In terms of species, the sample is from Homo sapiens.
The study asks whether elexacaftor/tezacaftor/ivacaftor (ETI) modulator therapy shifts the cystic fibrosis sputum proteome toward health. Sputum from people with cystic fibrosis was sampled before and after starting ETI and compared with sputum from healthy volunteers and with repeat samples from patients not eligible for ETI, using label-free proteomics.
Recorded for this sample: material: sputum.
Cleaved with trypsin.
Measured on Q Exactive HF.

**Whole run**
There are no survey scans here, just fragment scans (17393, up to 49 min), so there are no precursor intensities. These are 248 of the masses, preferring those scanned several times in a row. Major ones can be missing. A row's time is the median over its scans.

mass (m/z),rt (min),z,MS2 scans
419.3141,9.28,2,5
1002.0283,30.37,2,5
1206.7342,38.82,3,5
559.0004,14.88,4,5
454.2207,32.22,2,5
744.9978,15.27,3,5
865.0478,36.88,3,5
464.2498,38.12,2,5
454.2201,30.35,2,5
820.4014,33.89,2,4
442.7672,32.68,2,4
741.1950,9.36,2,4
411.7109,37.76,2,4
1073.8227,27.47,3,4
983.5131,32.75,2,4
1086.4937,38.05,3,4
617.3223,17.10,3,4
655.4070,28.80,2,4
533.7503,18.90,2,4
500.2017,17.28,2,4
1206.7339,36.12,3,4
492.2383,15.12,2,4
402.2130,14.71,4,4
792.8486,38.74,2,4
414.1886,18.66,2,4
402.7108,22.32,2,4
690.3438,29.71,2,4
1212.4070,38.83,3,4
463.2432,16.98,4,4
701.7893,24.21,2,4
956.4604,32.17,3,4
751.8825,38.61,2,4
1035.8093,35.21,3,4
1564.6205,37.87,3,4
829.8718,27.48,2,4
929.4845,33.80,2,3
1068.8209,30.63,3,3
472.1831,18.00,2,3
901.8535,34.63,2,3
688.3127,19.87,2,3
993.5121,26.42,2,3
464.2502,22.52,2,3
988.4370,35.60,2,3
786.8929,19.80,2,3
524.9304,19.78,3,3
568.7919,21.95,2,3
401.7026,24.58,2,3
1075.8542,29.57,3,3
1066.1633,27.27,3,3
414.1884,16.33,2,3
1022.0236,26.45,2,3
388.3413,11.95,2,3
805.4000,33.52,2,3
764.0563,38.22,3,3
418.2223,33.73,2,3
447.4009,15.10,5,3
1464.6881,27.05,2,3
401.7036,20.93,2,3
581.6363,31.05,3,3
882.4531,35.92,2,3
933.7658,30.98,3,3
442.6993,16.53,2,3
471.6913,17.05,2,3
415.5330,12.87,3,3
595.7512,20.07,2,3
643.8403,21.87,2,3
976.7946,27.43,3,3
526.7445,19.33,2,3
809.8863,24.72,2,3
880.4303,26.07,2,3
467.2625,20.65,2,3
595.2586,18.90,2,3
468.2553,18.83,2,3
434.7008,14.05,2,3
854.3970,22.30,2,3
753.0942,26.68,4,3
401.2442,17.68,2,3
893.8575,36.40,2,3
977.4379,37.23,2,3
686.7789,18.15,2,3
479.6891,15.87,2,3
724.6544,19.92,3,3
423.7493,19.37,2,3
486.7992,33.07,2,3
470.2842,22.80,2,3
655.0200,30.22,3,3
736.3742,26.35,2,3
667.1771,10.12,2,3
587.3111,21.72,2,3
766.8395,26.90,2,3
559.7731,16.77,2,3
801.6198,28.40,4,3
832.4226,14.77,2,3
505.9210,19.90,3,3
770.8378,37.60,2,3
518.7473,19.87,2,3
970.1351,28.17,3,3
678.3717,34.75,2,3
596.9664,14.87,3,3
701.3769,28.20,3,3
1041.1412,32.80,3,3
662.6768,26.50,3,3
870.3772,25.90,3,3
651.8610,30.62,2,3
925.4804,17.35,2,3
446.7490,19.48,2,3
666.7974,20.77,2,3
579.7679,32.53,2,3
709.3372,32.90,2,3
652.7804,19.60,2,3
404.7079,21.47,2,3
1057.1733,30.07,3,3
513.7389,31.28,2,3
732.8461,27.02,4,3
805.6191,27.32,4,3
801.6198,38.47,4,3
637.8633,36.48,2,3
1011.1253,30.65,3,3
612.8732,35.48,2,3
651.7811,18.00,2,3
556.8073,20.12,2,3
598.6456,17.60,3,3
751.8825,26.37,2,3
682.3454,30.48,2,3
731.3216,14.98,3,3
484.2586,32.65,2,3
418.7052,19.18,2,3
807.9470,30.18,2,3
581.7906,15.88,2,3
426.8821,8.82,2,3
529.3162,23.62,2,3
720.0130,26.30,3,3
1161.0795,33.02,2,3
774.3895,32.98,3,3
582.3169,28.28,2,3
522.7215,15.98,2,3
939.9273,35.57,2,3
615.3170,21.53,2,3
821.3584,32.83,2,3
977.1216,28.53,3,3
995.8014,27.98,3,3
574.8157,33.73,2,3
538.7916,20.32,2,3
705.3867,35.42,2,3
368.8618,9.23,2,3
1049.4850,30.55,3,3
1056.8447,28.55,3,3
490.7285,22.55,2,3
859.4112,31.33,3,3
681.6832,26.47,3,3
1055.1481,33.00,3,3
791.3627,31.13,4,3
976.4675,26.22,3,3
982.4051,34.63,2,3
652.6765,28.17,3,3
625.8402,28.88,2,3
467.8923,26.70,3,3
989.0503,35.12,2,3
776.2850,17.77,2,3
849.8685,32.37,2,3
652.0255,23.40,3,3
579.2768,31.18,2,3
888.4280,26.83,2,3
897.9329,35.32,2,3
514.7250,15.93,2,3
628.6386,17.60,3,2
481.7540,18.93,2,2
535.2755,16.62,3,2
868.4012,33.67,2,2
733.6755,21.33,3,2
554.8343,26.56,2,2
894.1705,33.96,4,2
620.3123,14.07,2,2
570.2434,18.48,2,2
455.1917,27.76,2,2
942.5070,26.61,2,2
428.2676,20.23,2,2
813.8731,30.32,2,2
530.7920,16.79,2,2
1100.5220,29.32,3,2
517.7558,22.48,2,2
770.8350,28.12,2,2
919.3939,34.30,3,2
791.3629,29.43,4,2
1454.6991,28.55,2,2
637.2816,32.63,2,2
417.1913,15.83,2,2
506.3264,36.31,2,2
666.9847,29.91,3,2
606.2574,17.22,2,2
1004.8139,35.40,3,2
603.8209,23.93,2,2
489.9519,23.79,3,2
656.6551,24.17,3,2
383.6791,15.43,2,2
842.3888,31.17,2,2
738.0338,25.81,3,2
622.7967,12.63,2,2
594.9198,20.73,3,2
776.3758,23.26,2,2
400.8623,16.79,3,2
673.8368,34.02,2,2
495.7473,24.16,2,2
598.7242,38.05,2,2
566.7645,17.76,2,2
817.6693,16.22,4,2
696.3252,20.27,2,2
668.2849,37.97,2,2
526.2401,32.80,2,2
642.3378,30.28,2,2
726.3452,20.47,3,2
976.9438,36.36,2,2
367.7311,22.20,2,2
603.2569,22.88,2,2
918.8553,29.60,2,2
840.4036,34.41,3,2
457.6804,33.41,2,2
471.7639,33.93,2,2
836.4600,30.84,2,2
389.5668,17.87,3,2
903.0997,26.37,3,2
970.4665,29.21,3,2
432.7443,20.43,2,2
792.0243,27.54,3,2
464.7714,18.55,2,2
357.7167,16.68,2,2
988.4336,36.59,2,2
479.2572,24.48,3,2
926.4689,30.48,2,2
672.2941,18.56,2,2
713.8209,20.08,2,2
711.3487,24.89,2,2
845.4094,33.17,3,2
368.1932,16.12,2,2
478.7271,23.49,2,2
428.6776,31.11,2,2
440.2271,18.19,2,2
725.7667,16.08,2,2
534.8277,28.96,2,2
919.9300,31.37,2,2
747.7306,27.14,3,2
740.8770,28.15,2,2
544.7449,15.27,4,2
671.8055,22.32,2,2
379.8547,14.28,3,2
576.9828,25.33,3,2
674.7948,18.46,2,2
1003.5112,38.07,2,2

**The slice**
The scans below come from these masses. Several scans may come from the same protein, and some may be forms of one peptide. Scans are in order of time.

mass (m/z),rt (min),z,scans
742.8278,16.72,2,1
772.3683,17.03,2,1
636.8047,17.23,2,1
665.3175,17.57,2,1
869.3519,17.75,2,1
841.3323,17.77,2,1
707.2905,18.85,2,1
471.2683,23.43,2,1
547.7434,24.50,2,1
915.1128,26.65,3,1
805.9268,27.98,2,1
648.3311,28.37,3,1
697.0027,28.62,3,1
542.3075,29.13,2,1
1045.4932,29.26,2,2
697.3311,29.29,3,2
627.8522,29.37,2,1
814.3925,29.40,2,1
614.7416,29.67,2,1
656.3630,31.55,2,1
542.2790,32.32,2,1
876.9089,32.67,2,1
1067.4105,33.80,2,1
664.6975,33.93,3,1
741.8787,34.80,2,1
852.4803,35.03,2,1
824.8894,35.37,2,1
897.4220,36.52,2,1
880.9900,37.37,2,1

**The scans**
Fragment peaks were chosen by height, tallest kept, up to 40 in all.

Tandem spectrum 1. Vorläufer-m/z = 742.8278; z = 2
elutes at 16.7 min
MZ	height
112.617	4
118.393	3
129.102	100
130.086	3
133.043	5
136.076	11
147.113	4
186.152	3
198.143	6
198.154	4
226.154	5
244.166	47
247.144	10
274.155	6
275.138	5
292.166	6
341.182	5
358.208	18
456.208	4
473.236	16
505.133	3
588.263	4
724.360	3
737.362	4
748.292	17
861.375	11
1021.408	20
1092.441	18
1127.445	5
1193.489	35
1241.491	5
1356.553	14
Ranking:
1) KYTAC(cam)LC(cam)DDNPK	99%
Protein: Prolactin-inducible protein (PIP, P12273)
Assigned peaks: 129.102 = y1-18, 130.086 = y1-17, 133.043 = imm(C(cam)), 136.076 = imm(Y), 147.113 = y1, 226.154 = y2-18, 244.166 = y2, 274.155 = b2-18, 275.138 = b2-17, 292.166 = b2, 341.182 = y3-17, 358.208 = y3, 456.208 = y4-17, 473.236 = y4, 505.133 = internal C(cam)DDN, 588.263 = y5, 737.362 = b6, 748.292 = y6, 861.375 = y7, 1021.408 = y8, 1092.441 = y9, 1127.445 = b9, 1193.489 = y10, 1241.491 = b10, 1356.553 = y11

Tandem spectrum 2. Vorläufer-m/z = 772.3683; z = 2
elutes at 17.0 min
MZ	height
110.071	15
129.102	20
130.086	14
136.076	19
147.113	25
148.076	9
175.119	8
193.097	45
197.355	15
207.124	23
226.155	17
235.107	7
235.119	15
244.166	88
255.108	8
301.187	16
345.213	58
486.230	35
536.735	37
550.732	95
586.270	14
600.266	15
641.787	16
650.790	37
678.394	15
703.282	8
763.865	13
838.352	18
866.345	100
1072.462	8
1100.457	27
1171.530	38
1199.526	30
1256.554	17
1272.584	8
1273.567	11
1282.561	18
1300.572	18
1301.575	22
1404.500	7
Ranking:
1) DRVDC(cam)GYPHVTPK	99%
Protein: Trefoil factor 3 (TFF3, Q07654)
Assigned peaks: 110.071 = imm(H), 129.102 = y1-18, 130.086 = y1-17, 136.076 = imm(Y), 147.113 = y1, 207.124 = internal PH-28, 226.155 = y2-18, 235.119 = internal PH, 244.166 = y2, 255.108 = b2-17, 345.213 = y3, 486.230 = b4, 550.732 = b9^2, 600.266 = b10^2, 641.787 = b11-18^2, 650.790 = b11^2, 678.394 = y6, 703.282 = b6, 838.352 = a7, 866.345 = b7, 1072.462 = a9, 1100.457 = b9, 1171.530 = a10, 1199.526 = b10, 1272.584 = a11, 1282.561 = b11-18, 1300.572 = b11, 1301.575 = b11+i

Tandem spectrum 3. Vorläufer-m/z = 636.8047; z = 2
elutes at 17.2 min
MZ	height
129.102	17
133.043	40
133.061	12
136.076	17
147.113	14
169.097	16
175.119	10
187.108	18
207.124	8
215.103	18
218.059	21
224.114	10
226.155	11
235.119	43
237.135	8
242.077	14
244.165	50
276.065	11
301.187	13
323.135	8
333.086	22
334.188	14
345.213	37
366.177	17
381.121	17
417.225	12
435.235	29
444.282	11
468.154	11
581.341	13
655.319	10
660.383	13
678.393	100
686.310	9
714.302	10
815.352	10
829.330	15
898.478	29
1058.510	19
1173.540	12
Compared with scan 2, the neutral mass is about 271.13 Da lighter. Shared peaks include scan 2's y1, y2, y3 and y6. Shifted by that mass: that scan's b4 to 215.103 (b2 here), b9 to 829.330 (b7 here).
Ranking:
1) VDC(cam)GYPHVTPK	99%
Protein: Trefoil factor 3 (TFF3, Q07654)
Assigned peaks: 129.102 = y1-18, 133.043 = imm(C(cam)), 136.076 = imm(Y), 147.113 = y1, 187.108 = a2, 207.124 = internal PH-28, 215.103 = b2, 218.059 = internal C(cam)G, 226.155 = y2-18, 235.119 = internal PH, 237.135 = internal HV, 244.165 = y2, 276.065 = internal DC(cam), 333.086 = internal DC(cam)G, 334.188 = internal PHV, 345.213 = y3, 381.121 = internal C(cam)GY, 435.235 = internal PHVT, 444.282 = y4, 581.341 = y5, 660.383 = y6-18, 678.393 = y6, 829.330 = b7, 898.478 = y8, 1058.510 = y9, 1173.540 = y10

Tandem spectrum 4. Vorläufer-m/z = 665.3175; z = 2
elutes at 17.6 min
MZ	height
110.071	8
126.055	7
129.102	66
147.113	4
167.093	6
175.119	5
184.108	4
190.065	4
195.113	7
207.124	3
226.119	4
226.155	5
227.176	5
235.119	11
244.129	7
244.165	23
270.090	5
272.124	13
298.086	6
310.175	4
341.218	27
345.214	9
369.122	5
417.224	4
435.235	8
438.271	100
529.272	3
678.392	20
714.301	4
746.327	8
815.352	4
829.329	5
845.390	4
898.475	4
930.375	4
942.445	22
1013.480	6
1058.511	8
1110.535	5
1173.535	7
Compared with scan 3, this peptide measures about 57.03 Da heavier. The peaks in common include that scan's y1, y2, y3, y6, y8, y9 and y10. Moved by the same mass: that scan's b2 to 272.124.
Ranking:
1) (cam)-VDC(cam)GYPHVTPK	85%
Protein: Trefoil factor 3 (TFF3, Q07654)
Assigned peaks: 110.071 = imm(H), 129.102 = a1, 147.113 = y1, 226.155 = y2-18, 244.129 = a2, 244.165 = y2, 272.124 = b2, 345.214 = y3, 435.235 = internal PHVT, 678.392 = y6, 898.475 = y8, 1058.511 = y9, 1173.535 = y10

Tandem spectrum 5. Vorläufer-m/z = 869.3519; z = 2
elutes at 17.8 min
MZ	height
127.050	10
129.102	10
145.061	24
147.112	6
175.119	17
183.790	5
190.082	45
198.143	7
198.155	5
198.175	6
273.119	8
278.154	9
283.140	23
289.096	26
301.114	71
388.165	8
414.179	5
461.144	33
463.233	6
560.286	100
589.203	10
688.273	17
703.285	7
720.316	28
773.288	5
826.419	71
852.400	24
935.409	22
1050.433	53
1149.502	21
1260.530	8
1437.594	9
Ranking:
1) (cam)-DQC(cam)QVDSQC(cam)PGQMK	70%
Protein: WAP four-disulfide core domain protein 2 (WFDC2, Q14508), if the peptide is right
Assigned peaks: 129.102 = y1-18, 145.061 = a1, 147.112 = y1, 273.119 = a2, 278.154 = y2, 283.140 = internal PGQ, 289.096 = internal QC(cam), 301.114 = b2, 388.165 = internal C(cam)QV, 414.179 = internal PGQM, 461.144 = b3, 463.233 = y4, 560.286 = y5, 589.203 = b4, 688.273 = b5, 703.285 = y6-17, 720.316 = y6, 935.409 = y8, 1050.433 = y9, 1149.502 = y10, 1260.530 = y11-17, 1437.594 = y12

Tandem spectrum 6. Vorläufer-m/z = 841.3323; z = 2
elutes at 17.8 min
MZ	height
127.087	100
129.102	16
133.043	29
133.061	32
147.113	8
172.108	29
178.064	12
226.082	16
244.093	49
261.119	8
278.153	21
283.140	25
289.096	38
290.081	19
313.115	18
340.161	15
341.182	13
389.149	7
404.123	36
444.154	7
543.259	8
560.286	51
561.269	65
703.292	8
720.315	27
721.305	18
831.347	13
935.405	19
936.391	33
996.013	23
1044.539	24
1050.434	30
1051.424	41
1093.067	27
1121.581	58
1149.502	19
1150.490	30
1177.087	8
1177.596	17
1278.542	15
Ranking:
1) DQC(cam)Q(deam)VDSQC(cam)PGQMK	55%
2) DQC(cam)QVDSQ(deam)C(cam)PGQMK	25%
3) DQC(cam)QVDSQC(cam)PGQ(deam)MK	15%
Localization is not certain.
Protein: WAP four-disulfide core domain protein 2 (WFDC2, Q14508)
Assigned peaks, taking the likeliest candidate: 129.102 = y1-18, 133.043 = imm(C(cam)), 147.113 = y1, 226.082 = b2-18, 244.093 = b2, 278.153 = y2, 283.140 = internal PGQ, 389.149 = internal C(cam)Q(deam)V, 404.123 = b3, 543.259 = y5-17, 560.286 = y5, 703.292 = y6-17, 720.315 = y6, 831.347 = y7-17, 935.405 = y8, 1050.434 = y9, 1149.502 = y10, 1278.542 = y11

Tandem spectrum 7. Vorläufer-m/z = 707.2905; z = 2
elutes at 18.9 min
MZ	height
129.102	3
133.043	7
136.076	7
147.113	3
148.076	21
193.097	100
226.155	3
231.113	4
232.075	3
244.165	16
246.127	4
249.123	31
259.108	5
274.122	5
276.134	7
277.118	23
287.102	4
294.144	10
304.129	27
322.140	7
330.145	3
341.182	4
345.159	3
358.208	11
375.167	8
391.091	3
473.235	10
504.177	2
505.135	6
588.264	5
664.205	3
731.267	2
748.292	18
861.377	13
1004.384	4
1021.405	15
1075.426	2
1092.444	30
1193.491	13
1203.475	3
Against scan 1, the neutral mass is about 71.07 Da lighter. Shared peaks include scan 1's y3, y4, y5, y6, y7, y8, y9 and y10.
Ranking:
1) (cam)-YTAC(cam)LC(cam)DDNPK	85%
Protein: Prolactin-inducible protein (PIP, P12273)
Assigned peaks: 129.102 = y1-18, 133.043 = imm(C(cam)), 136.076 = imm(Y), 147.113 = y1, 193.097 = a1, 226.155 = y2-18, 232.075 = internal AC(cam), 244.165 = y2, 246.127 = internal C(cam)L-28, 274.122 = internal C(cam)L, 294.144 = a2, 304.129 = b2-18, 322.140 = b2, 341.182 = y3-17, 345.159 = internal AC(cam)L, 358.208 = y3, 375.167 = b3-18, 391.091 = internal C(cam)DD, 473.235 = y4, 504.177 = internal LC(cam)DD, 505.135 = internal C(cam)DDN, 588.264 = y5, 731.267 = y6-17, 748.292 = y6, 861.377 = y7, 1004.384 = y8-17, 1021.405 = y8, 1075.426 = y9-17, 1092.444 = y9, 1193.491 = y10

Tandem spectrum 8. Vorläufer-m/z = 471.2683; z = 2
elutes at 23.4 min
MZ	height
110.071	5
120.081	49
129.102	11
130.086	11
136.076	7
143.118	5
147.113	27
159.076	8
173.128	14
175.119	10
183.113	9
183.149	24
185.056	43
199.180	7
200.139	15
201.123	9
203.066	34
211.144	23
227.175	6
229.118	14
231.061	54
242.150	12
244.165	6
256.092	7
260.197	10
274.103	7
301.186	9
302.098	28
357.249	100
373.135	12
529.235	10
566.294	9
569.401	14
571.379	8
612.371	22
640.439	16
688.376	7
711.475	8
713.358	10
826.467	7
Ranking:
1) DDAAVIPIK	99%
Protein: Prolactin-inducible protein (PIP, P12273)
Assigned peaks: 129.102 = y1-18, 130.086 = y1-17, 147.113 = y1, 183.149 = internal IP-28, 203.066 = a2, 211.144 = internal IP, 231.061 = b2, 242.150 = internal AAV, 260.197 = y2, 274.103 = a3, 302.098 = b3, 357.249 = y3, 373.135 = b4, 569.401 = y5, 640.439 = y6, 711.475 = y7

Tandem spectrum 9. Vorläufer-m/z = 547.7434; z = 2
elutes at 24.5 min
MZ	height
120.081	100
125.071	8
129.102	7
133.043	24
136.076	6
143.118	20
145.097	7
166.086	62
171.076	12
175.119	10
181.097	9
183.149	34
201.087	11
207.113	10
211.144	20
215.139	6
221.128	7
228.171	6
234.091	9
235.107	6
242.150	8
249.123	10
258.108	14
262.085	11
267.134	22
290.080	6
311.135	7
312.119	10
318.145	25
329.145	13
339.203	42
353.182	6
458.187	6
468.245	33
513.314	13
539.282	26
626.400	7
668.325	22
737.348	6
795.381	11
Ranking:
1) PLQEAEC(cam)TF	99%
Protein: Trefoil factor 3 (TFF3, Q07654)
Assigned peaks: 120.081 = imm(F), 133.043 = imm(C(cam)), 166.086 = y1, 183.149 = a2, 201.087 = internal EA, 211.144 = b2, 234.091 = internal C(cam)T-28, 242.150 = internal LQ, 249.123 = y2-18, 258.108 = internal QE, 262.085 = internal C(cam)T, 267.134 = y2, 290.080 = internal EC(cam), 311.135 = internal QEA-18, 329.145 = internal QEA, 339.203 = b3, 458.187 = internal QEAE, 468.245 = b4, 539.282 = b5, 668.325 = b6

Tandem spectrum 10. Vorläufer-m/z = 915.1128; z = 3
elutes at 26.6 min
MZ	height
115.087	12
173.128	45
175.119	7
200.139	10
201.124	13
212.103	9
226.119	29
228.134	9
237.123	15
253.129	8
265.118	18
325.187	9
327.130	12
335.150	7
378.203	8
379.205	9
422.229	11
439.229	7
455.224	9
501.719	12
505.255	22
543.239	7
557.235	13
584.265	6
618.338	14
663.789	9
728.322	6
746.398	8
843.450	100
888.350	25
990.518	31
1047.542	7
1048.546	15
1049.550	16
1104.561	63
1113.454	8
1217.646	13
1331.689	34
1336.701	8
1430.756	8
Ranking:
1) SLPNDKEGSC(cam)PQVNINFPQLGLC(cam)R	99%
Protein: WAP four-disulfide core domain protein 2 (WFDC2, Q14508)
Assigned peaks: 173.128 = a2, 175.119 = y1, 200.139 = internal QV-28, 201.124 = b2, 212.103 = internal PN, 226.119 = internal PQ, 228.134 = internal QV, 253.129 = y4^2, 325.187 = internal LPN, 327.130 = internal PND, 335.150 = y2, 422.229 = y7^2, 439.229 = internal PQVN, 455.224 = internal PNDK, 505.255 = y4, 584.265 = internal PNDKE, 618.338 = y5, 746.398 = y6, 843.450 = y7, 990.518 = y8, 1104.561 = y9, 1217.646 = y10, 1331.689 = y11, 1430.756 = y12

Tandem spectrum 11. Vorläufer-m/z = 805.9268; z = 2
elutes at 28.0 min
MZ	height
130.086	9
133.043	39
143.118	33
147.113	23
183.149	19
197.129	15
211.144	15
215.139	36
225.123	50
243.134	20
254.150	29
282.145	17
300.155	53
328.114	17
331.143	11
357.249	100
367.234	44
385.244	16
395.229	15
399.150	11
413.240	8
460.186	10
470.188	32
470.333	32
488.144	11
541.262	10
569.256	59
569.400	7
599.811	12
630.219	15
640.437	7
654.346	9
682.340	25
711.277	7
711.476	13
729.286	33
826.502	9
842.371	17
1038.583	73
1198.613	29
Against scan 8, this peptide measures about 669.32 Da heavier. Shared peaks include that scan's y1, y3, y5, y6 and y7.
Ranking:
1) ELGIC(cam)PDDAAVIPIK	99%
Protein: Prolactin-inducible protein (PIP, P12273)
Assigned peaks: 130.086 = y1-17, 133.043 = imm(C(cam)), 147.113 = y1, 183.149 = internal IP-28, 211.144 = internal IP, 215.139 = a2, 225.123 = b2-18, 243.134 = b2, 282.145 = b3-18, 300.155 = b3, 328.114 = internal PDD, 331.143 = internal GIC(cam), 357.249 = y3, 385.244 = a4, 395.229 = b4-18, 399.150 = internal PDDA, 413.240 = b4, 470.188 = internal PDDAA, 470.333 = y4, 488.144 = internal C(cam)PDD, 569.256 = internal PDDAAV, 569.400 = y5, 599.811 = y11^2, 640.437 = y6, 711.476 = y7, 826.502 = y8, 1038.583 = y10, 1198.613 = y11

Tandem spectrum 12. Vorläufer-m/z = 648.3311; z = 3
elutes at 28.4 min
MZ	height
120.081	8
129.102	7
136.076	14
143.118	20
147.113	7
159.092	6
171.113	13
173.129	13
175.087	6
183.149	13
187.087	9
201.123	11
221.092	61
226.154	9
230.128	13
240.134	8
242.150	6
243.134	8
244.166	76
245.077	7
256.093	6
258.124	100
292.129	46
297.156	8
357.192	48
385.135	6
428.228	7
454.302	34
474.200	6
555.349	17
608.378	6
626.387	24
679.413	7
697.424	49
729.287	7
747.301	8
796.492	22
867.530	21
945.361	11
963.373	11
Ranking:
1) GTDEC(cam)AIESIAVAATPIPK	99%
Protein: Dipeptidyl peptidase 1 (CTSC, P53634)
Assigned peaks: 129.102 = y1-18, 143.118 = internal AV-28, 147.113 = y1, 171.113 = internal AV, 173.129 = internal SI-28, 201.123 = internal SI, 226.154 = y2-18, 242.150 = internal AVA, 243.134 = internal IE, 244.166 = y2, 245.077 = internal DE, 256.093 = b3-18, 385.135 = b4-18, 454.302 = y4, 474.200 = internal EC(cam)AI, 555.349 = y5, 608.378 = y6-18, 626.387 = y6, 679.413 = y7-18, 697.424 = y7, 729.287 = b7-18, 747.301 = b7, 796.492 = y8, 867.530 = y9, 945.361 = b9-18, 963.373 = b9

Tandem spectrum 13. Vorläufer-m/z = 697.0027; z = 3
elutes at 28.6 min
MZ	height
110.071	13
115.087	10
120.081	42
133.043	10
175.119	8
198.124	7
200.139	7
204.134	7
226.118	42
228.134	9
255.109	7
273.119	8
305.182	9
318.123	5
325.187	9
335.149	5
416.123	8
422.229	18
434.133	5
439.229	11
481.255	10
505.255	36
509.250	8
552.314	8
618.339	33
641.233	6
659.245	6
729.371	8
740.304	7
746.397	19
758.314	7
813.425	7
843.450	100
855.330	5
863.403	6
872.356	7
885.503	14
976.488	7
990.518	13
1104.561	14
Compared with scan 10, the neutral mass is about 654.33 Da lighter. The peaks in common include that scan's y2, y4, y5, y6, y7, y7^2, y8 and y9.
Ranking:
1) EGSC(cam)PQVNINFPQLGLC(cam)R	99%
Protein: WAP four-disulfide core domain protein 2 (WFDC2, Q14508)
Assigned peaks: 120.081 = imm(F), 133.043 = imm(C(cam)), 175.119 = y1, 198.124 = internal PQ-28, 200.139 = internal QV-28, 226.118 = internal PQ, 228.134 = internal QV, 318.123 = y2-17, 325.187 = internal PQV, 335.149 = y2, 416.123 = b4-18, 422.229 = y7^2, 434.133 = b4, 439.229 = internal PQVN, 505.255 = y4, 552.314 = internal PQVNI, 618.339 = y5, 641.233 = b6-18, 659.245 = b6, 729.371 = y6-17, 740.304 = b7-18, 746.397 = y6, 758.314 = b7, 843.450 = y7, 855.330 = b8-17, 872.356 = b8, 990.518 = y8, 1104.561 = y9

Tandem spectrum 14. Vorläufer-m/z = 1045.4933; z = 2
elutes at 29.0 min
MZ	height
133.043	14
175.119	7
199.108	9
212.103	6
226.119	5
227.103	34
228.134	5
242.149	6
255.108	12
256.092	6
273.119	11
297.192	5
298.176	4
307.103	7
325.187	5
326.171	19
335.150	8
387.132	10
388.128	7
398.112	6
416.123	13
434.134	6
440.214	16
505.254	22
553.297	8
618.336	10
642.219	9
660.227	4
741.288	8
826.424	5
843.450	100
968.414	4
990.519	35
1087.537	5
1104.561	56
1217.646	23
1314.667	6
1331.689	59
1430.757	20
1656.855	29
Against scan 13, this peptide measures about 0.99 Da heavier. The peaks in common include scan 13's b4, y1, y2, y4, y5, y7, y8 and y9. Shifted by that mass: scan 13's b6 to 660.227.
Ranking:
1) EGSC(cam)PQ(deam)VNINFPQLGLC(cam)R	95%
Protein: WAP four-disulfide core domain protein 2 (WFDC2, Q14508)
Assigned peaks: 133.043 = imm(C(cam)), 175.119 = y1, 199.108 = internal PQ(deam)-28, 226.119 = internal PQ, 227.103 = internal PQ(deam), 228.134 = internal NI, 242.149 = internal QL, 256.092 = b3-18, 326.171 = internal PQ(deam)V, 335.150 = y2, 387.132 = internal C(cam)PQ(deam), 416.123 = b4-18, 434.134 = b4, 440.214 = internal PQ(deam)VN, 505.254 = y4, 553.297 = internal PQ(deam)VNI, 618.336 = y5, 642.219 = b6-18, 660.227 = b6, 741.288 = b7-18, 826.424 = y7-17, 843.450 = y7, 968.414 = b9-18, 990.519 = y8, 1087.537 = y9-17, 1104.561 = y9, 1217.646 = y10, 1314.667 = y11-17, 1331.689 = y11, 1430.757 = y12, 1656.855 = y14

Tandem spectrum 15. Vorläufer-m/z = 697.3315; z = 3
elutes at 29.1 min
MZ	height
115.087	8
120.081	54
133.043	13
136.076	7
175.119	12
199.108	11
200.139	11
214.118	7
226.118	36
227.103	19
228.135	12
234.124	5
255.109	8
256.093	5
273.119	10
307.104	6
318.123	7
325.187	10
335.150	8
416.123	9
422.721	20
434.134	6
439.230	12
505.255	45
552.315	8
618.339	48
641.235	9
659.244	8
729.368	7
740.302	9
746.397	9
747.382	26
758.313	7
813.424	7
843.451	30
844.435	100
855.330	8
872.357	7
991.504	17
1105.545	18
Same neutral mass as scan 14, in a different charge state and at about the same time. A modification may sit on another residue here, which would move the fragments between the two sites. Recurring here: scan 14's b4, y1, y2, y4 and y5.
Ranking:
1) EGSC(cam)PQVNINFPQ(deam)LGLC(cam)R	98%
Protein: WAP four-disulfide core domain protein 2 (WFDC2, Q14508)
Assigned peaks: 120.081 = imm(F), 133.043 = imm(C(cam)), 175.119 = y1, 199.108 = internal PQ(deam)-28, 200.139 = internal QV-28, 214.118 = internal VN, 226.118 = internal PQ, 227.103 = internal PQ(deam), 228.135 = internal QV, 256.093 = b3-18, 318.123 = y2-17, 325.187 = internal PQV, 335.150 = y2, 416.123 = b4-18, 422.721 = y7^2, 434.134 = b4, 439.230 = internal PQVN, 505.255 = y4, 552.315 = internal PQVNI, 618.339 = y5, 641.235 = b6-18, 659.244 = b6, 740.302 = b7-18, 747.382 = y6, 758.313 = b7, 844.435 = y7, 855.330 = b8-17, 872.357 = b8, 991.504 = y8, 1105.545 = y9

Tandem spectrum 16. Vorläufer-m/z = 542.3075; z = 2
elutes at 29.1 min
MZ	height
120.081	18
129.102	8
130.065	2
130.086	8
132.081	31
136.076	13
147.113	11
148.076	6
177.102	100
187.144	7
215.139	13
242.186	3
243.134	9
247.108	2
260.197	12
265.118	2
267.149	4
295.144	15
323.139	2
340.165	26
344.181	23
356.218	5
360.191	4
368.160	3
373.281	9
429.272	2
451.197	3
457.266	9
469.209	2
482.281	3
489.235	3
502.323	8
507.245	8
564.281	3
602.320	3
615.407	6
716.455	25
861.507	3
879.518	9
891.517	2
Ranking:
1) (cam)-FYTIEILK	90%
Protein: Prolactin-inducible protein (PIP, P12273)
Assigned peaks: 120.081 = imm(F), 129.102 = y1-18, 130.086 = y1-17, 136.076 = imm(Y), 147.113 = y1, 177.102 = a1, 187.144 = internal TI-28, 215.139 = internal TI, 242.186 = y2-18, 243.134 = internal IE, 247.108 = internal YT-18, 260.197 = y2, 265.118 = internal YT, 340.165 = a2, 344.181 = internal TIE, 356.218 = internal IEI, 368.160 = b2, 373.281 = y3, 451.197 = b3-18, 457.266 = internal TIEI, 469.209 = b3, 502.323 = y4, 507.245 = internal YTIE, 564.281 = b4-18, 615.407 = y5, 716.455 = y6, 861.507 = y7-18, 879.518 = y7

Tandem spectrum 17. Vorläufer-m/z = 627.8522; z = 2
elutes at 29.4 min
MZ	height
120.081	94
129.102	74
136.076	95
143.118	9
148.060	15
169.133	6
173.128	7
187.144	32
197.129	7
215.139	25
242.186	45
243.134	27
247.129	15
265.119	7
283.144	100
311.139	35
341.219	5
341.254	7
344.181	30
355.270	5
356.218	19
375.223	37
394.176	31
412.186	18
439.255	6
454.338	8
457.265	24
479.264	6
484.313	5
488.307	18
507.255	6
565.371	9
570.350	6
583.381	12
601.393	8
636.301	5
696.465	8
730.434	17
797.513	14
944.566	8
Ranking:
1) FYTIEILKVE	99%
Protein: Prolactin-inducible protein (PIP, P12273)
Assigned peaks: 120.081 = imm(F), 136.076 = imm(Y), 148.060 = y1, 187.144 = internal TI-28, 197.129 = internal TI-18, 215.139 = internal TI, 242.186 = internal LK, 243.134 = internal IE, 247.129 = y2, 265.119 = internal YT, 283.144 = a2, 311.139 = b2, 341.254 = internal LKV, 344.181 = internal TIE, 355.270 = internal ILK, 356.218 = internal IEI, 375.223 = y3, 394.176 = b3-18, 412.186 = b3, 454.338 = internal ILKV, 457.265 = internal TIEI, 484.313 = internal EILK, 488.307 = y4, 507.255 = b4-18, 583.381 = y5-18, 601.393 = y5, 636.301 = b5-18, 730.434 = y6, 944.566 = y8

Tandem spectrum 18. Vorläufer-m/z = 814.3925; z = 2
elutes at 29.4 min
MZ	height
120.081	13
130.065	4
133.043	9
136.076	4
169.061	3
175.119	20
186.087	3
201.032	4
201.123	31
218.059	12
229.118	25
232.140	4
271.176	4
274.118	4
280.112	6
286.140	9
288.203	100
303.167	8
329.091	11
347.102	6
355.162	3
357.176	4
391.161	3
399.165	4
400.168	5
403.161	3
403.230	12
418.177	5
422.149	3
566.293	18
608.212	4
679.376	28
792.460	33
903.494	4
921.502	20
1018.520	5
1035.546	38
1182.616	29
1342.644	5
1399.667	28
Ranking:
1) VEGC(cam)FNQ(deam)LLYDIR	98%
Protein: Tetraspanin-1 (TSPAN1, O60635)
Assigned peaks: 120.081 = imm(F), 133.043 = imm(C(cam)), 136.076 = imm(Y), 175.119 = y1, 201.123 = a2, 218.059 = internal GC(cam), 229.118 = b2, 271.176 = y2-17, 286.140 = b3, 288.203 = y2, 329.091 = internal EGC(cam)-18, 347.102 = internal EGC(cam), 357.176 = internal NQ(deam)L, 391.161 = internal FNQ(deam), 403.230 = y3, 422.149 = internal C(cam)FN, 566.293 = y4, 679.376 = y5, 792.460 = y6, 903.494 = y7-18, 921.502 = y7, 1018.520 = y8-17, 1035.546 = y8, 1182.616 = y9, 1342.644 = y10, 1399.667 = y11

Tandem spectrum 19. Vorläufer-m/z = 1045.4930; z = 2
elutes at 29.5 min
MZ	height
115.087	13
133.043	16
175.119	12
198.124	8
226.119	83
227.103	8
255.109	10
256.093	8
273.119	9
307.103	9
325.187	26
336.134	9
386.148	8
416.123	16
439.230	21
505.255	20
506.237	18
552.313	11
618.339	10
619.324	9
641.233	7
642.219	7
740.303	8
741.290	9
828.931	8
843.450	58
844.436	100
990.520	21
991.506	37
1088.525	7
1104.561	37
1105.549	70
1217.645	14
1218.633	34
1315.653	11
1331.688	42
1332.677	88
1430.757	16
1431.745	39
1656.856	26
The same precursor as scan 14 and at about the same time. A modification may sit on another residue here, which would move the fragments between the two sites. Shared peaks include that scan's y1, y4, y5 and y14.
Ranking:
1) EGSC(cam)PQVNINFPQ(deam)LGLC(cam)R	60%
2) EGSC(cam)PQVNIN(deam)FPQLGLC(cam)R	25%
3) EGSC(cam)PQVN(deam)INFPQLGLC(cam)R	5%
Localization is not certain.
Protein: WAP four-disulfide core domain protein 2 (WFDC2, Q14508)
Assigned peaks, taking the likeliest candidate: 133.043 = imm(C(cam)), 175.119 = y1, 198.124 = internal PQ-28, 226.119 = internal PQ, 227.103 = internal PQ(deam), 256.093 = b3-18, 325.187 = internal PQV, 386.148 = internal C(cam)PQ, 416.123 = b4-18, 439.230 = internal PQVN, 505.255 = y4, 552.313 = internal PQVNI, 618.339 = y5, 641.233 = b6-18, 642.219 = b6-17, 740.303 = b7-18, 741.290 = b7-17, 828.931 = y14^2, 844.436 = y7, 991.506 = y8, 1088.525 = y9-17, 1105.549 = y9, 1218.633 = y10, 1315.653 = y11-17, 1332.677 = y11, 1431.745 = y12, 1656.856 = y14

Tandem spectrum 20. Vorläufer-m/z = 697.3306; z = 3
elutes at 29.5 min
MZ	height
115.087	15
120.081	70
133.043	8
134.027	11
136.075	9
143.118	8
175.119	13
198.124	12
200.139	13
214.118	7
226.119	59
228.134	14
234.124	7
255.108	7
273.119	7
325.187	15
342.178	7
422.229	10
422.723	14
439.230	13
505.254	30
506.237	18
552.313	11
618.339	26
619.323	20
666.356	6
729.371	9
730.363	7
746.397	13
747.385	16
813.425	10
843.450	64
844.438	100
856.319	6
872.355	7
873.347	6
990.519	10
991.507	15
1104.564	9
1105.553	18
Ranking:
1) EGSC(cam)PQ(deam)VNINFPQLGLC(cam)R	35%
2) EGSC(cam)PQVNIN(deam)FPQLGLC(cam)R	20%
3) EGSC(cam)PQVN(deam)INFPQLGLC(cam)R	20%
4) EGSC(cam)PQVNINFPQ(deam)LGLC(cam)R	10%
Localization is not certain.
Protein: WAP four-disulfide core domain protein 2 (WFDC2, Q14508)
Assigned peaks, taking the likeliest candidate: 120.081 = imm(F), 133.043 = imm(C(cam)), 175.119 = y1, 342.178 = internal NIN, 422.229 = y7^2, 505.254 = y4, 618.339 = y5, 729.371 = y6-17, 746.397 = y6, 843.450 = y7, 856.319 = b8-17, 873.347 = b8, 990.519 = y8, 1104.564 = y9

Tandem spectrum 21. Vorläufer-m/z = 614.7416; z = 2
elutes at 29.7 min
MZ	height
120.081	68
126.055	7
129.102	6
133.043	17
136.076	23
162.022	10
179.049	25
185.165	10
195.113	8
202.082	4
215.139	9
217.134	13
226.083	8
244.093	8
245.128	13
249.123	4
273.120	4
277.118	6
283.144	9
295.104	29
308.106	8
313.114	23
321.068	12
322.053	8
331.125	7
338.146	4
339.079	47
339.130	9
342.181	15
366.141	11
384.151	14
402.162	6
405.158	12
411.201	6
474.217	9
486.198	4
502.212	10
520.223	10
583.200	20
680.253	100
Ranking:
1) ENSAFPPFC(cam)C(cam)	99%
Protein: Tetraspanin-1 (TSPAN1, O60635)
Assigned peaks: 120.081 = imm(F), 133.043 = imm(C(cam)), 179.049 = y1, 195.113 = internal PP, 202.082 = internal NS, 217.134 = internal FP-28, 226.083 = b2-18, 244.093 = b2, 245.128 = internal FP, 273.120 = internal NSA, 308.106 = internal FC(cam), 313.114 = b3-18, 321.068 = y2-18, 331.125 = b3, 339.079 = y2, 342.181 = internal FPP, 384.151 = b4-18, 402.162 = b4, 405.158 = internal PFC(cam), 502.212 = internal PPFC(cam), 583.200 = y4, 680.253 = y5

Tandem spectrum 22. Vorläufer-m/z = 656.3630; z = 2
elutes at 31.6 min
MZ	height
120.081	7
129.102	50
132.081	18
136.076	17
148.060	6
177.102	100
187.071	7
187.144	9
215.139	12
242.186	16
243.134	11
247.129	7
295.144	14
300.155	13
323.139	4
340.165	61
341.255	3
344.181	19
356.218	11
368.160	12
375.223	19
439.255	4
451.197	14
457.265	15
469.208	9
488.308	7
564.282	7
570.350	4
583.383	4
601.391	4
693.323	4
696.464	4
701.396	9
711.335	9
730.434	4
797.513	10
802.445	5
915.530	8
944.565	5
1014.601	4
Against scan 17, the neutral mass is about 57.02 Da heavier. The peaks in common include that scan's y1, y2, y3, y4, y5, y6 and y8. Shifted by that mass: that scan's b2 to 368.160, b3 to 469.208.
Ranking:
1) (cam)-FYTIEILKVE	70%
Protein: Prolactin-inducible protein (PIP, P12273), if the peptide is right
Assigned peaks: 120.081 = imm(F), 136.076 = imm(Y), 148.060 = y1, 177.102 = a1, 187.144 = internal TI-28, 215.139 = internal TI, 242.186 = internal LK, 243.134 = internal IE, 247.129 = y2, 340.165 = a2, 341.255 = internal LKV, 344.181 = internal TIE, 356.218 = internal IEI, 368.160 = b2, 375.223 = y3, 451.197 = b3-18, 457.265 = internal TIEI, 469.208 = b3, 488.308 = y4, 564.282 = b4-18, 583.383 = y5-18, 601.391 = y5, 693.323 = b5-18, 711.335 = b5, 730.434 = y6, 944.565 = y8

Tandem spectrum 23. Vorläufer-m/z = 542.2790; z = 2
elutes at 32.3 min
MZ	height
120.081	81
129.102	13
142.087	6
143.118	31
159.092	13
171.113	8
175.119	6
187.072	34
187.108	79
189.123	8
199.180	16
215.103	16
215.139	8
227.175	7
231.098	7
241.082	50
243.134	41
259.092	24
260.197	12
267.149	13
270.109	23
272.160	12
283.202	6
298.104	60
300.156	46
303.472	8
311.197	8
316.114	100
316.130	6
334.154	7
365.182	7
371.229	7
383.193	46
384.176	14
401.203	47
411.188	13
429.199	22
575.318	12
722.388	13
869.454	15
Ranking:
1) DVFFWELK	80%
Protein: ATP-binding cassette sub-family A member 13 (ABCA13, Q86UQ4), if the peptide is right
Assigned peaks: 120.081 = imm(F), 129.102 = y1-18, 159.092 = imm(W), 187.108 = a2, 215.103 = b2, 260.197 = y2, 371.229 = y3-18, 575.318 = y4, 722.388 = y5, 869.454 = y6

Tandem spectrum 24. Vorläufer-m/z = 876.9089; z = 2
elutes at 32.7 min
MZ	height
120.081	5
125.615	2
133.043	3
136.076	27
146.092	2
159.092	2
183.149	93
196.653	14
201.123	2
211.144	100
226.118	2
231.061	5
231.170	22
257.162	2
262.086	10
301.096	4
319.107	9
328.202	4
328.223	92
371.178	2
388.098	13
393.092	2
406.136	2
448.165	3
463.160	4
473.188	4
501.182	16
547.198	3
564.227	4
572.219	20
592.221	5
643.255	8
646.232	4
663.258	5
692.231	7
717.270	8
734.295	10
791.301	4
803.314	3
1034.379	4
Ranking:
1) NM(ox)C(cam)GLAAC(cam)ASYPIPLV	90%
Protein: Pro-cathepsin H (CTSH, P09668)
Assigned peaks: 133.043 = imm(C(cam)), 136.076 = imm(Y), 231.170 = y2, 262.086 = b2, 301.096 = internal C(cam)AS-18, 319.107 = internal C(cam)AS, 328.223 = y3, 564.227 = a5, 592.221 = b5, 646.232 = b6-17, 663.258 = b6, 717.270 = b7-17, 734.295 = b7, 1034.379 = b10-18

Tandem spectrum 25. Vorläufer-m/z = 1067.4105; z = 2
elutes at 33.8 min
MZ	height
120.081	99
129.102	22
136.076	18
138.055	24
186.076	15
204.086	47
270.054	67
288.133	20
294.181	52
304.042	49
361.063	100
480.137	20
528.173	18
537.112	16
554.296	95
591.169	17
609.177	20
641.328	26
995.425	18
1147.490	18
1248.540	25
Ranking:
1) C(pyrocam)C(cam)GFTNYTDFEDSPYFK	90%
Protein: Tetraspanin-1 (TSPAN1, O60635)
Assigned peaks: 120.081 = imm(F), 129.102 = y1-18, 136.076 = imm(Y), 294.181 = y2, 304.042 = b2, 361.063 = b3, 554.296 = y4, 591.169 = b5-18, 609.177 = b5, 641.328 = y5, 1147.490 = y9, 1248.540 = y10

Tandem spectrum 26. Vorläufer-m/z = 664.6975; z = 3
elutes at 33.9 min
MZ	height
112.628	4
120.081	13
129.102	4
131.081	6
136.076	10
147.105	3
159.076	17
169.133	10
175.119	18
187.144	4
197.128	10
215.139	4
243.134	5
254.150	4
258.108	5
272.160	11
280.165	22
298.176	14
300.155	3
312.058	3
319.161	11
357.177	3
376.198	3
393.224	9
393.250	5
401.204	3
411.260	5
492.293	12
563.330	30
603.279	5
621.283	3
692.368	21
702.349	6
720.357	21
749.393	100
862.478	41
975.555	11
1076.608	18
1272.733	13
Ranking:
1) SALEYGVPVTLIGEAVFAR	99%
Protein: 6-phosphogluconate dehydrogenase, decarboxylating (PGD, P52209)
Assigned peaks: 120.081 = imm(F), 131.081 = a2, 136.076 = imm(Y), 159.076 = b2, 169.133 = internal VP-28, 175.119 = y1, 187.144 = internal TL-28, 197.128 = internal VP, 215.139 = internal TL, 243.134 = internal LE, 254.150 = b3-18, 258.108 = internal GEA, 272.160 = b3, 280.165 = internal PVT-18, 298.176 = internal PVT, 300.155 = internal IGE, 357.177 = internal GEAV, 376.198 = y3-17, 393.224 = y3, 401.204 = b4, 411.260 = internal PVTL, 492.293 = y4, 563.330 = y5, 603.279 = b6-18, 621.283 = b6, 692.368 = y6, 702.349 = b7-18, 720.357 = b7, 749.393 = y7, 862.478 = y8, 975.555 = y9, 1076.608 = y10, 1272.733 = y12

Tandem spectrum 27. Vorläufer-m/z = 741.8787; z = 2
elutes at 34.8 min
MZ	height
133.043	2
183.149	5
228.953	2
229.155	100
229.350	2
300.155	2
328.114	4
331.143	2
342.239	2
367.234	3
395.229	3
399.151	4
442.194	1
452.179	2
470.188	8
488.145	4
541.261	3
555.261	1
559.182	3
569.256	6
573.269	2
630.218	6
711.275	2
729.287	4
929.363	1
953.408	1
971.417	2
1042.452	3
Relative to scan 11, this peptide measures about 128.10 Da lighter. The peaks in common include that scan's b3. Moved by the same mass: scan 11's y3 to 229.155 (y2 here), y4 to 342.239 (y3 here).
Ranking:
1) ELGIC(cam)PDDAAVIPI	90%
Protein: Prolactin-inducible protein (PIP, P12273)
Assigned peaks: 133.043 = imm(C(cam)), 229.155 = y2, 300.155 = b3, 328.114 = internal PDD, 331.143 = internal GIC(cam), 342.239 = y3, 395.229 = b4-18, 399.151 = internal PDDA, 470.188 = internal PDDAA, 488.145 = internal C(cam)PDD, 555.261 = b5-18, 569.256 = internal PDDAAV, 573.269 = b5, 953.408 = b9-18, 971.417 = b9, 1042.452 = b10

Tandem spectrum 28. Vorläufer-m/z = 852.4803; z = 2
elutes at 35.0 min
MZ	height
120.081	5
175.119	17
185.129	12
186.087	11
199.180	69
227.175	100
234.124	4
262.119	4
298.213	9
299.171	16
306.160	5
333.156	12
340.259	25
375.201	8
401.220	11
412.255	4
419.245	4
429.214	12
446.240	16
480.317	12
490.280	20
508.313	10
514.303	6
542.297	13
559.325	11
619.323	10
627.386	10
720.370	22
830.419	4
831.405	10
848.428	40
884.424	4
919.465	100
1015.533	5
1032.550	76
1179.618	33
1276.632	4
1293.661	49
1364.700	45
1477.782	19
Ranking:
1) ILLANFLAQTEALMR	99%
Protein: Glucose-6-phosphate isomerase (GPI, P06744)
Assigned peaks: 120.081 = imm(F), 175.119 = y1, 185.129 = internal LA, 186.087 = internal AN, 199.180 = a2, 227.175 = b2, 234.124 = internal NF-28, 262.119 = internal NF, 298.213 = internal LLA, 299.171 = internal LAN, 306.160 = y2, 333.156 = internal ANF, 340.259 = b3, 375.201 = internal NFL, 412.255 = internal LLAN, 419.245 = y3, 446.240 = internal LANF, 490.280 = y4, 508.313 = b5-17, 619.323 = y5, 720.370 = y6, 830.419 = y7-18, 831.405 = y7-17, 848.428 = y7, 919.465 = y8, 1015.533 = y9-17, 1032.550 = y9, 1179.618 = y10, 1276.632 = y11-17, 1293.661 = y11, 1364.700 = y12, 1477.782 = y13

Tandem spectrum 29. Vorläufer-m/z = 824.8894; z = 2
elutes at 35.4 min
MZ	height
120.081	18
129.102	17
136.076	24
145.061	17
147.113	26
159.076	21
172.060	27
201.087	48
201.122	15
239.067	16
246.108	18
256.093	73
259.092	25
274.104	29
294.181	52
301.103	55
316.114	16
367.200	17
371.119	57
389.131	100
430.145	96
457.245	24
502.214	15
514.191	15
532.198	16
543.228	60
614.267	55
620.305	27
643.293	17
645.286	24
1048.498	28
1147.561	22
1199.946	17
Ranking:
1) (cam)-DTDIVDEAIYYFK	70%
Protein: Actin-related protein 2/3 complex subunit 3 (ARPC3, O15145), if the peptide is right
Assigned peaks: 120.081 = imm(F), 129.102 = y1-18, 136.076 = imm(Y), 145.061 = a1, 147.113 = y1, 201.087 = internal EA, 246.108 = a2, 256.093 = b2-18, 274.104 = b2, 294.181 = y2, 316.114 = internal DEA, 371.119 = b3-18, 389.131 = b3, 457.245 = y3, 502.214 = b4, 620.305 = y4, 1048.498 = y8, 1147.561 = y9

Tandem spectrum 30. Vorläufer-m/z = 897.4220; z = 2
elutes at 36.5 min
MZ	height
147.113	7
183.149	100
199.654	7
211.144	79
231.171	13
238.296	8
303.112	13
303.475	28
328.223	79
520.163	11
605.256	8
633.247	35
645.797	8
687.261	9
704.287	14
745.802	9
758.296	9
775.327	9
Ranking:
1) (cam)-NMC(cam)GLAAC(cam)ASYPIPLV	35%
Protein: Pro-cathepsin H (CTSH, P09668), if the peptide is right
Assigned peaks: 183.149 = internal PI-28, 211.144 = internal PI, 231.171 = y2, 303.112 = b2, 328.223 = y3, 520.163 = b4, 605.256 = a5, 633.247 = b5, 687.261 = b6-17, 704.287 = b6, 758.296 = b7-17, 775.327 = b7

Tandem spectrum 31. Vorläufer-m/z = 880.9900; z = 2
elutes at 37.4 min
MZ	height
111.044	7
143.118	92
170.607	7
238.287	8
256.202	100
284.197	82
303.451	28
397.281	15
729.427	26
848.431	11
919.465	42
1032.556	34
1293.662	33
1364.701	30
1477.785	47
Ranking:
1) (cam)-ILLANFLAQTEALMR	35%
Protein: Glucose-6-phosphate isomerase (GPI, P06744), if the peptide is right
Assigned peaks: 143.118 = a1, 256.202 = a2, 284.197 = b2, 397.281 = b3, 729.427 = b6, 848.431 = y7, 919.465 = y8, 1032.556 = y9, 1293.662 = y11, 1364.701 = y12, 1477.785 = y13

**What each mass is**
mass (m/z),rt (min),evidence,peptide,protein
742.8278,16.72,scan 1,KYTAC(cam)LC(cam)DDNPK,PIP
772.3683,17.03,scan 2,DRVDC(cam)GYPHVTPK,TFF3
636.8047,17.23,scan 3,VDC(cam)GYPHVTPK,TFF3
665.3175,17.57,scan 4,(cam)-VDC(cam)GYPHVTPK,TFF3
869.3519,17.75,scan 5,(cam)-DQC(cam)QVDSQC(cam)PGQMK (uncertain),"WFDC2, if the peptide is right"
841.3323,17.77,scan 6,DQC(cam)Q(deam)VDSQC(cam)PGQMK (site uncertain),WFDC2
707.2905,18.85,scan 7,(cam)-YTAC(cam)LC(cam)DDNPK,PIP
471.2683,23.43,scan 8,DDAAVIPIK,PIP
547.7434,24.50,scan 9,PLQEAEC(cam)TF,TFF3
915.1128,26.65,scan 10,SLPNDKEGSC(cam)PQVNINFPQLGLC(cam)R,WFDC2
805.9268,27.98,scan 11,ELGIC(cam)PDDAAVIPIK,PIP
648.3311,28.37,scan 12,GTDEC(cam)AIESIAVAATPIPK,CTSC
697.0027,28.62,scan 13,EGSC(cam)PQVNINFPQLGLC(cam)R,WFDC2
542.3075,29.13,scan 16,(cam)-FYTIEILK,PIP
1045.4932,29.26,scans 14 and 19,EGSC(cam)PQ(deam)VNINFPQLGLC(cam)R,WFDC2
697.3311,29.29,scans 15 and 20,EGSC(cam)PQVNINFPQ(deam)LGLC(cam)R,WFDC2
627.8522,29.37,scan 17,FYTIEILKVE,PIP
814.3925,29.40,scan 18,VEGC(cam)FNQ(deam)LLYDIR,TSPAN1
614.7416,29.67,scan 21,ENSAFPPFC(cam)C(cam),TSPAN1
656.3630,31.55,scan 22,(cam)-FYTIEILKVE (uncertain),"PIP, if the peptide is right"
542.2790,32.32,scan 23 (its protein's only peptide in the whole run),DVFFWELK (uncertain),"ABCA13, if the peptide is right (rests on one peptide)"
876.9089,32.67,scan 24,NM(ox)C(cam)GLAAC(cam)ASYPIPLV,CTSH
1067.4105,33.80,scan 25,C(pyrocam)C(cam)GFTNYTDFEDSPYFK,TSPAN1
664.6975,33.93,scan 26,SALEYGVPVTLIGEAVFAR,PGD
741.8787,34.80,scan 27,ELGIC(cam)PDDAAVIPI,PIP
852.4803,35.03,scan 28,ILLANFLAQTEALMR,GPI
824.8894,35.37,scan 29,(cam)-DTDIVDEAIYYFK (uncertain),"ARPC3, if the peptide is right"
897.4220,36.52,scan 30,(cam)-NMC(cam)GLAAC(cam)ASYPIPLV (only a guess),"CTSH, if the peptide is right"
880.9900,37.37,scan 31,(cam)-ILLANFLAQTEALMR (only a guess),"GPI, if the peptide is right"

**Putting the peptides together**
- Scans 1, 7, 8, 11, 16, 17 and 27: 7 peptides of Prolactin-inducible protein (PIP, P12273). These scans cover residues 85-96, 119-133 and 137-146 of its 146 residues. Scan 22 may belong here too.
- Scans 2, 3, 4 and 9: 3 peptides of Trefoil factor 3 (TFF3, Q07654). These scans cover residues 38-50 and 72-80 of its 80 residues.
- Scans 6, 10, 13, 14, 15, 19 and 20: 3 peptides of WAP four-disulfide core domain protein 2 (WFDC2, Q14508). These scans cover residues 71-108 of its 124 residues. Scan 5 may belong here too.
- Scans 18, 21 and 25: 3 peptides of Tetraspanin-1 (TSPAN1, O60635). These scans cover residues 149-175 and 197-209 of its 241 residues.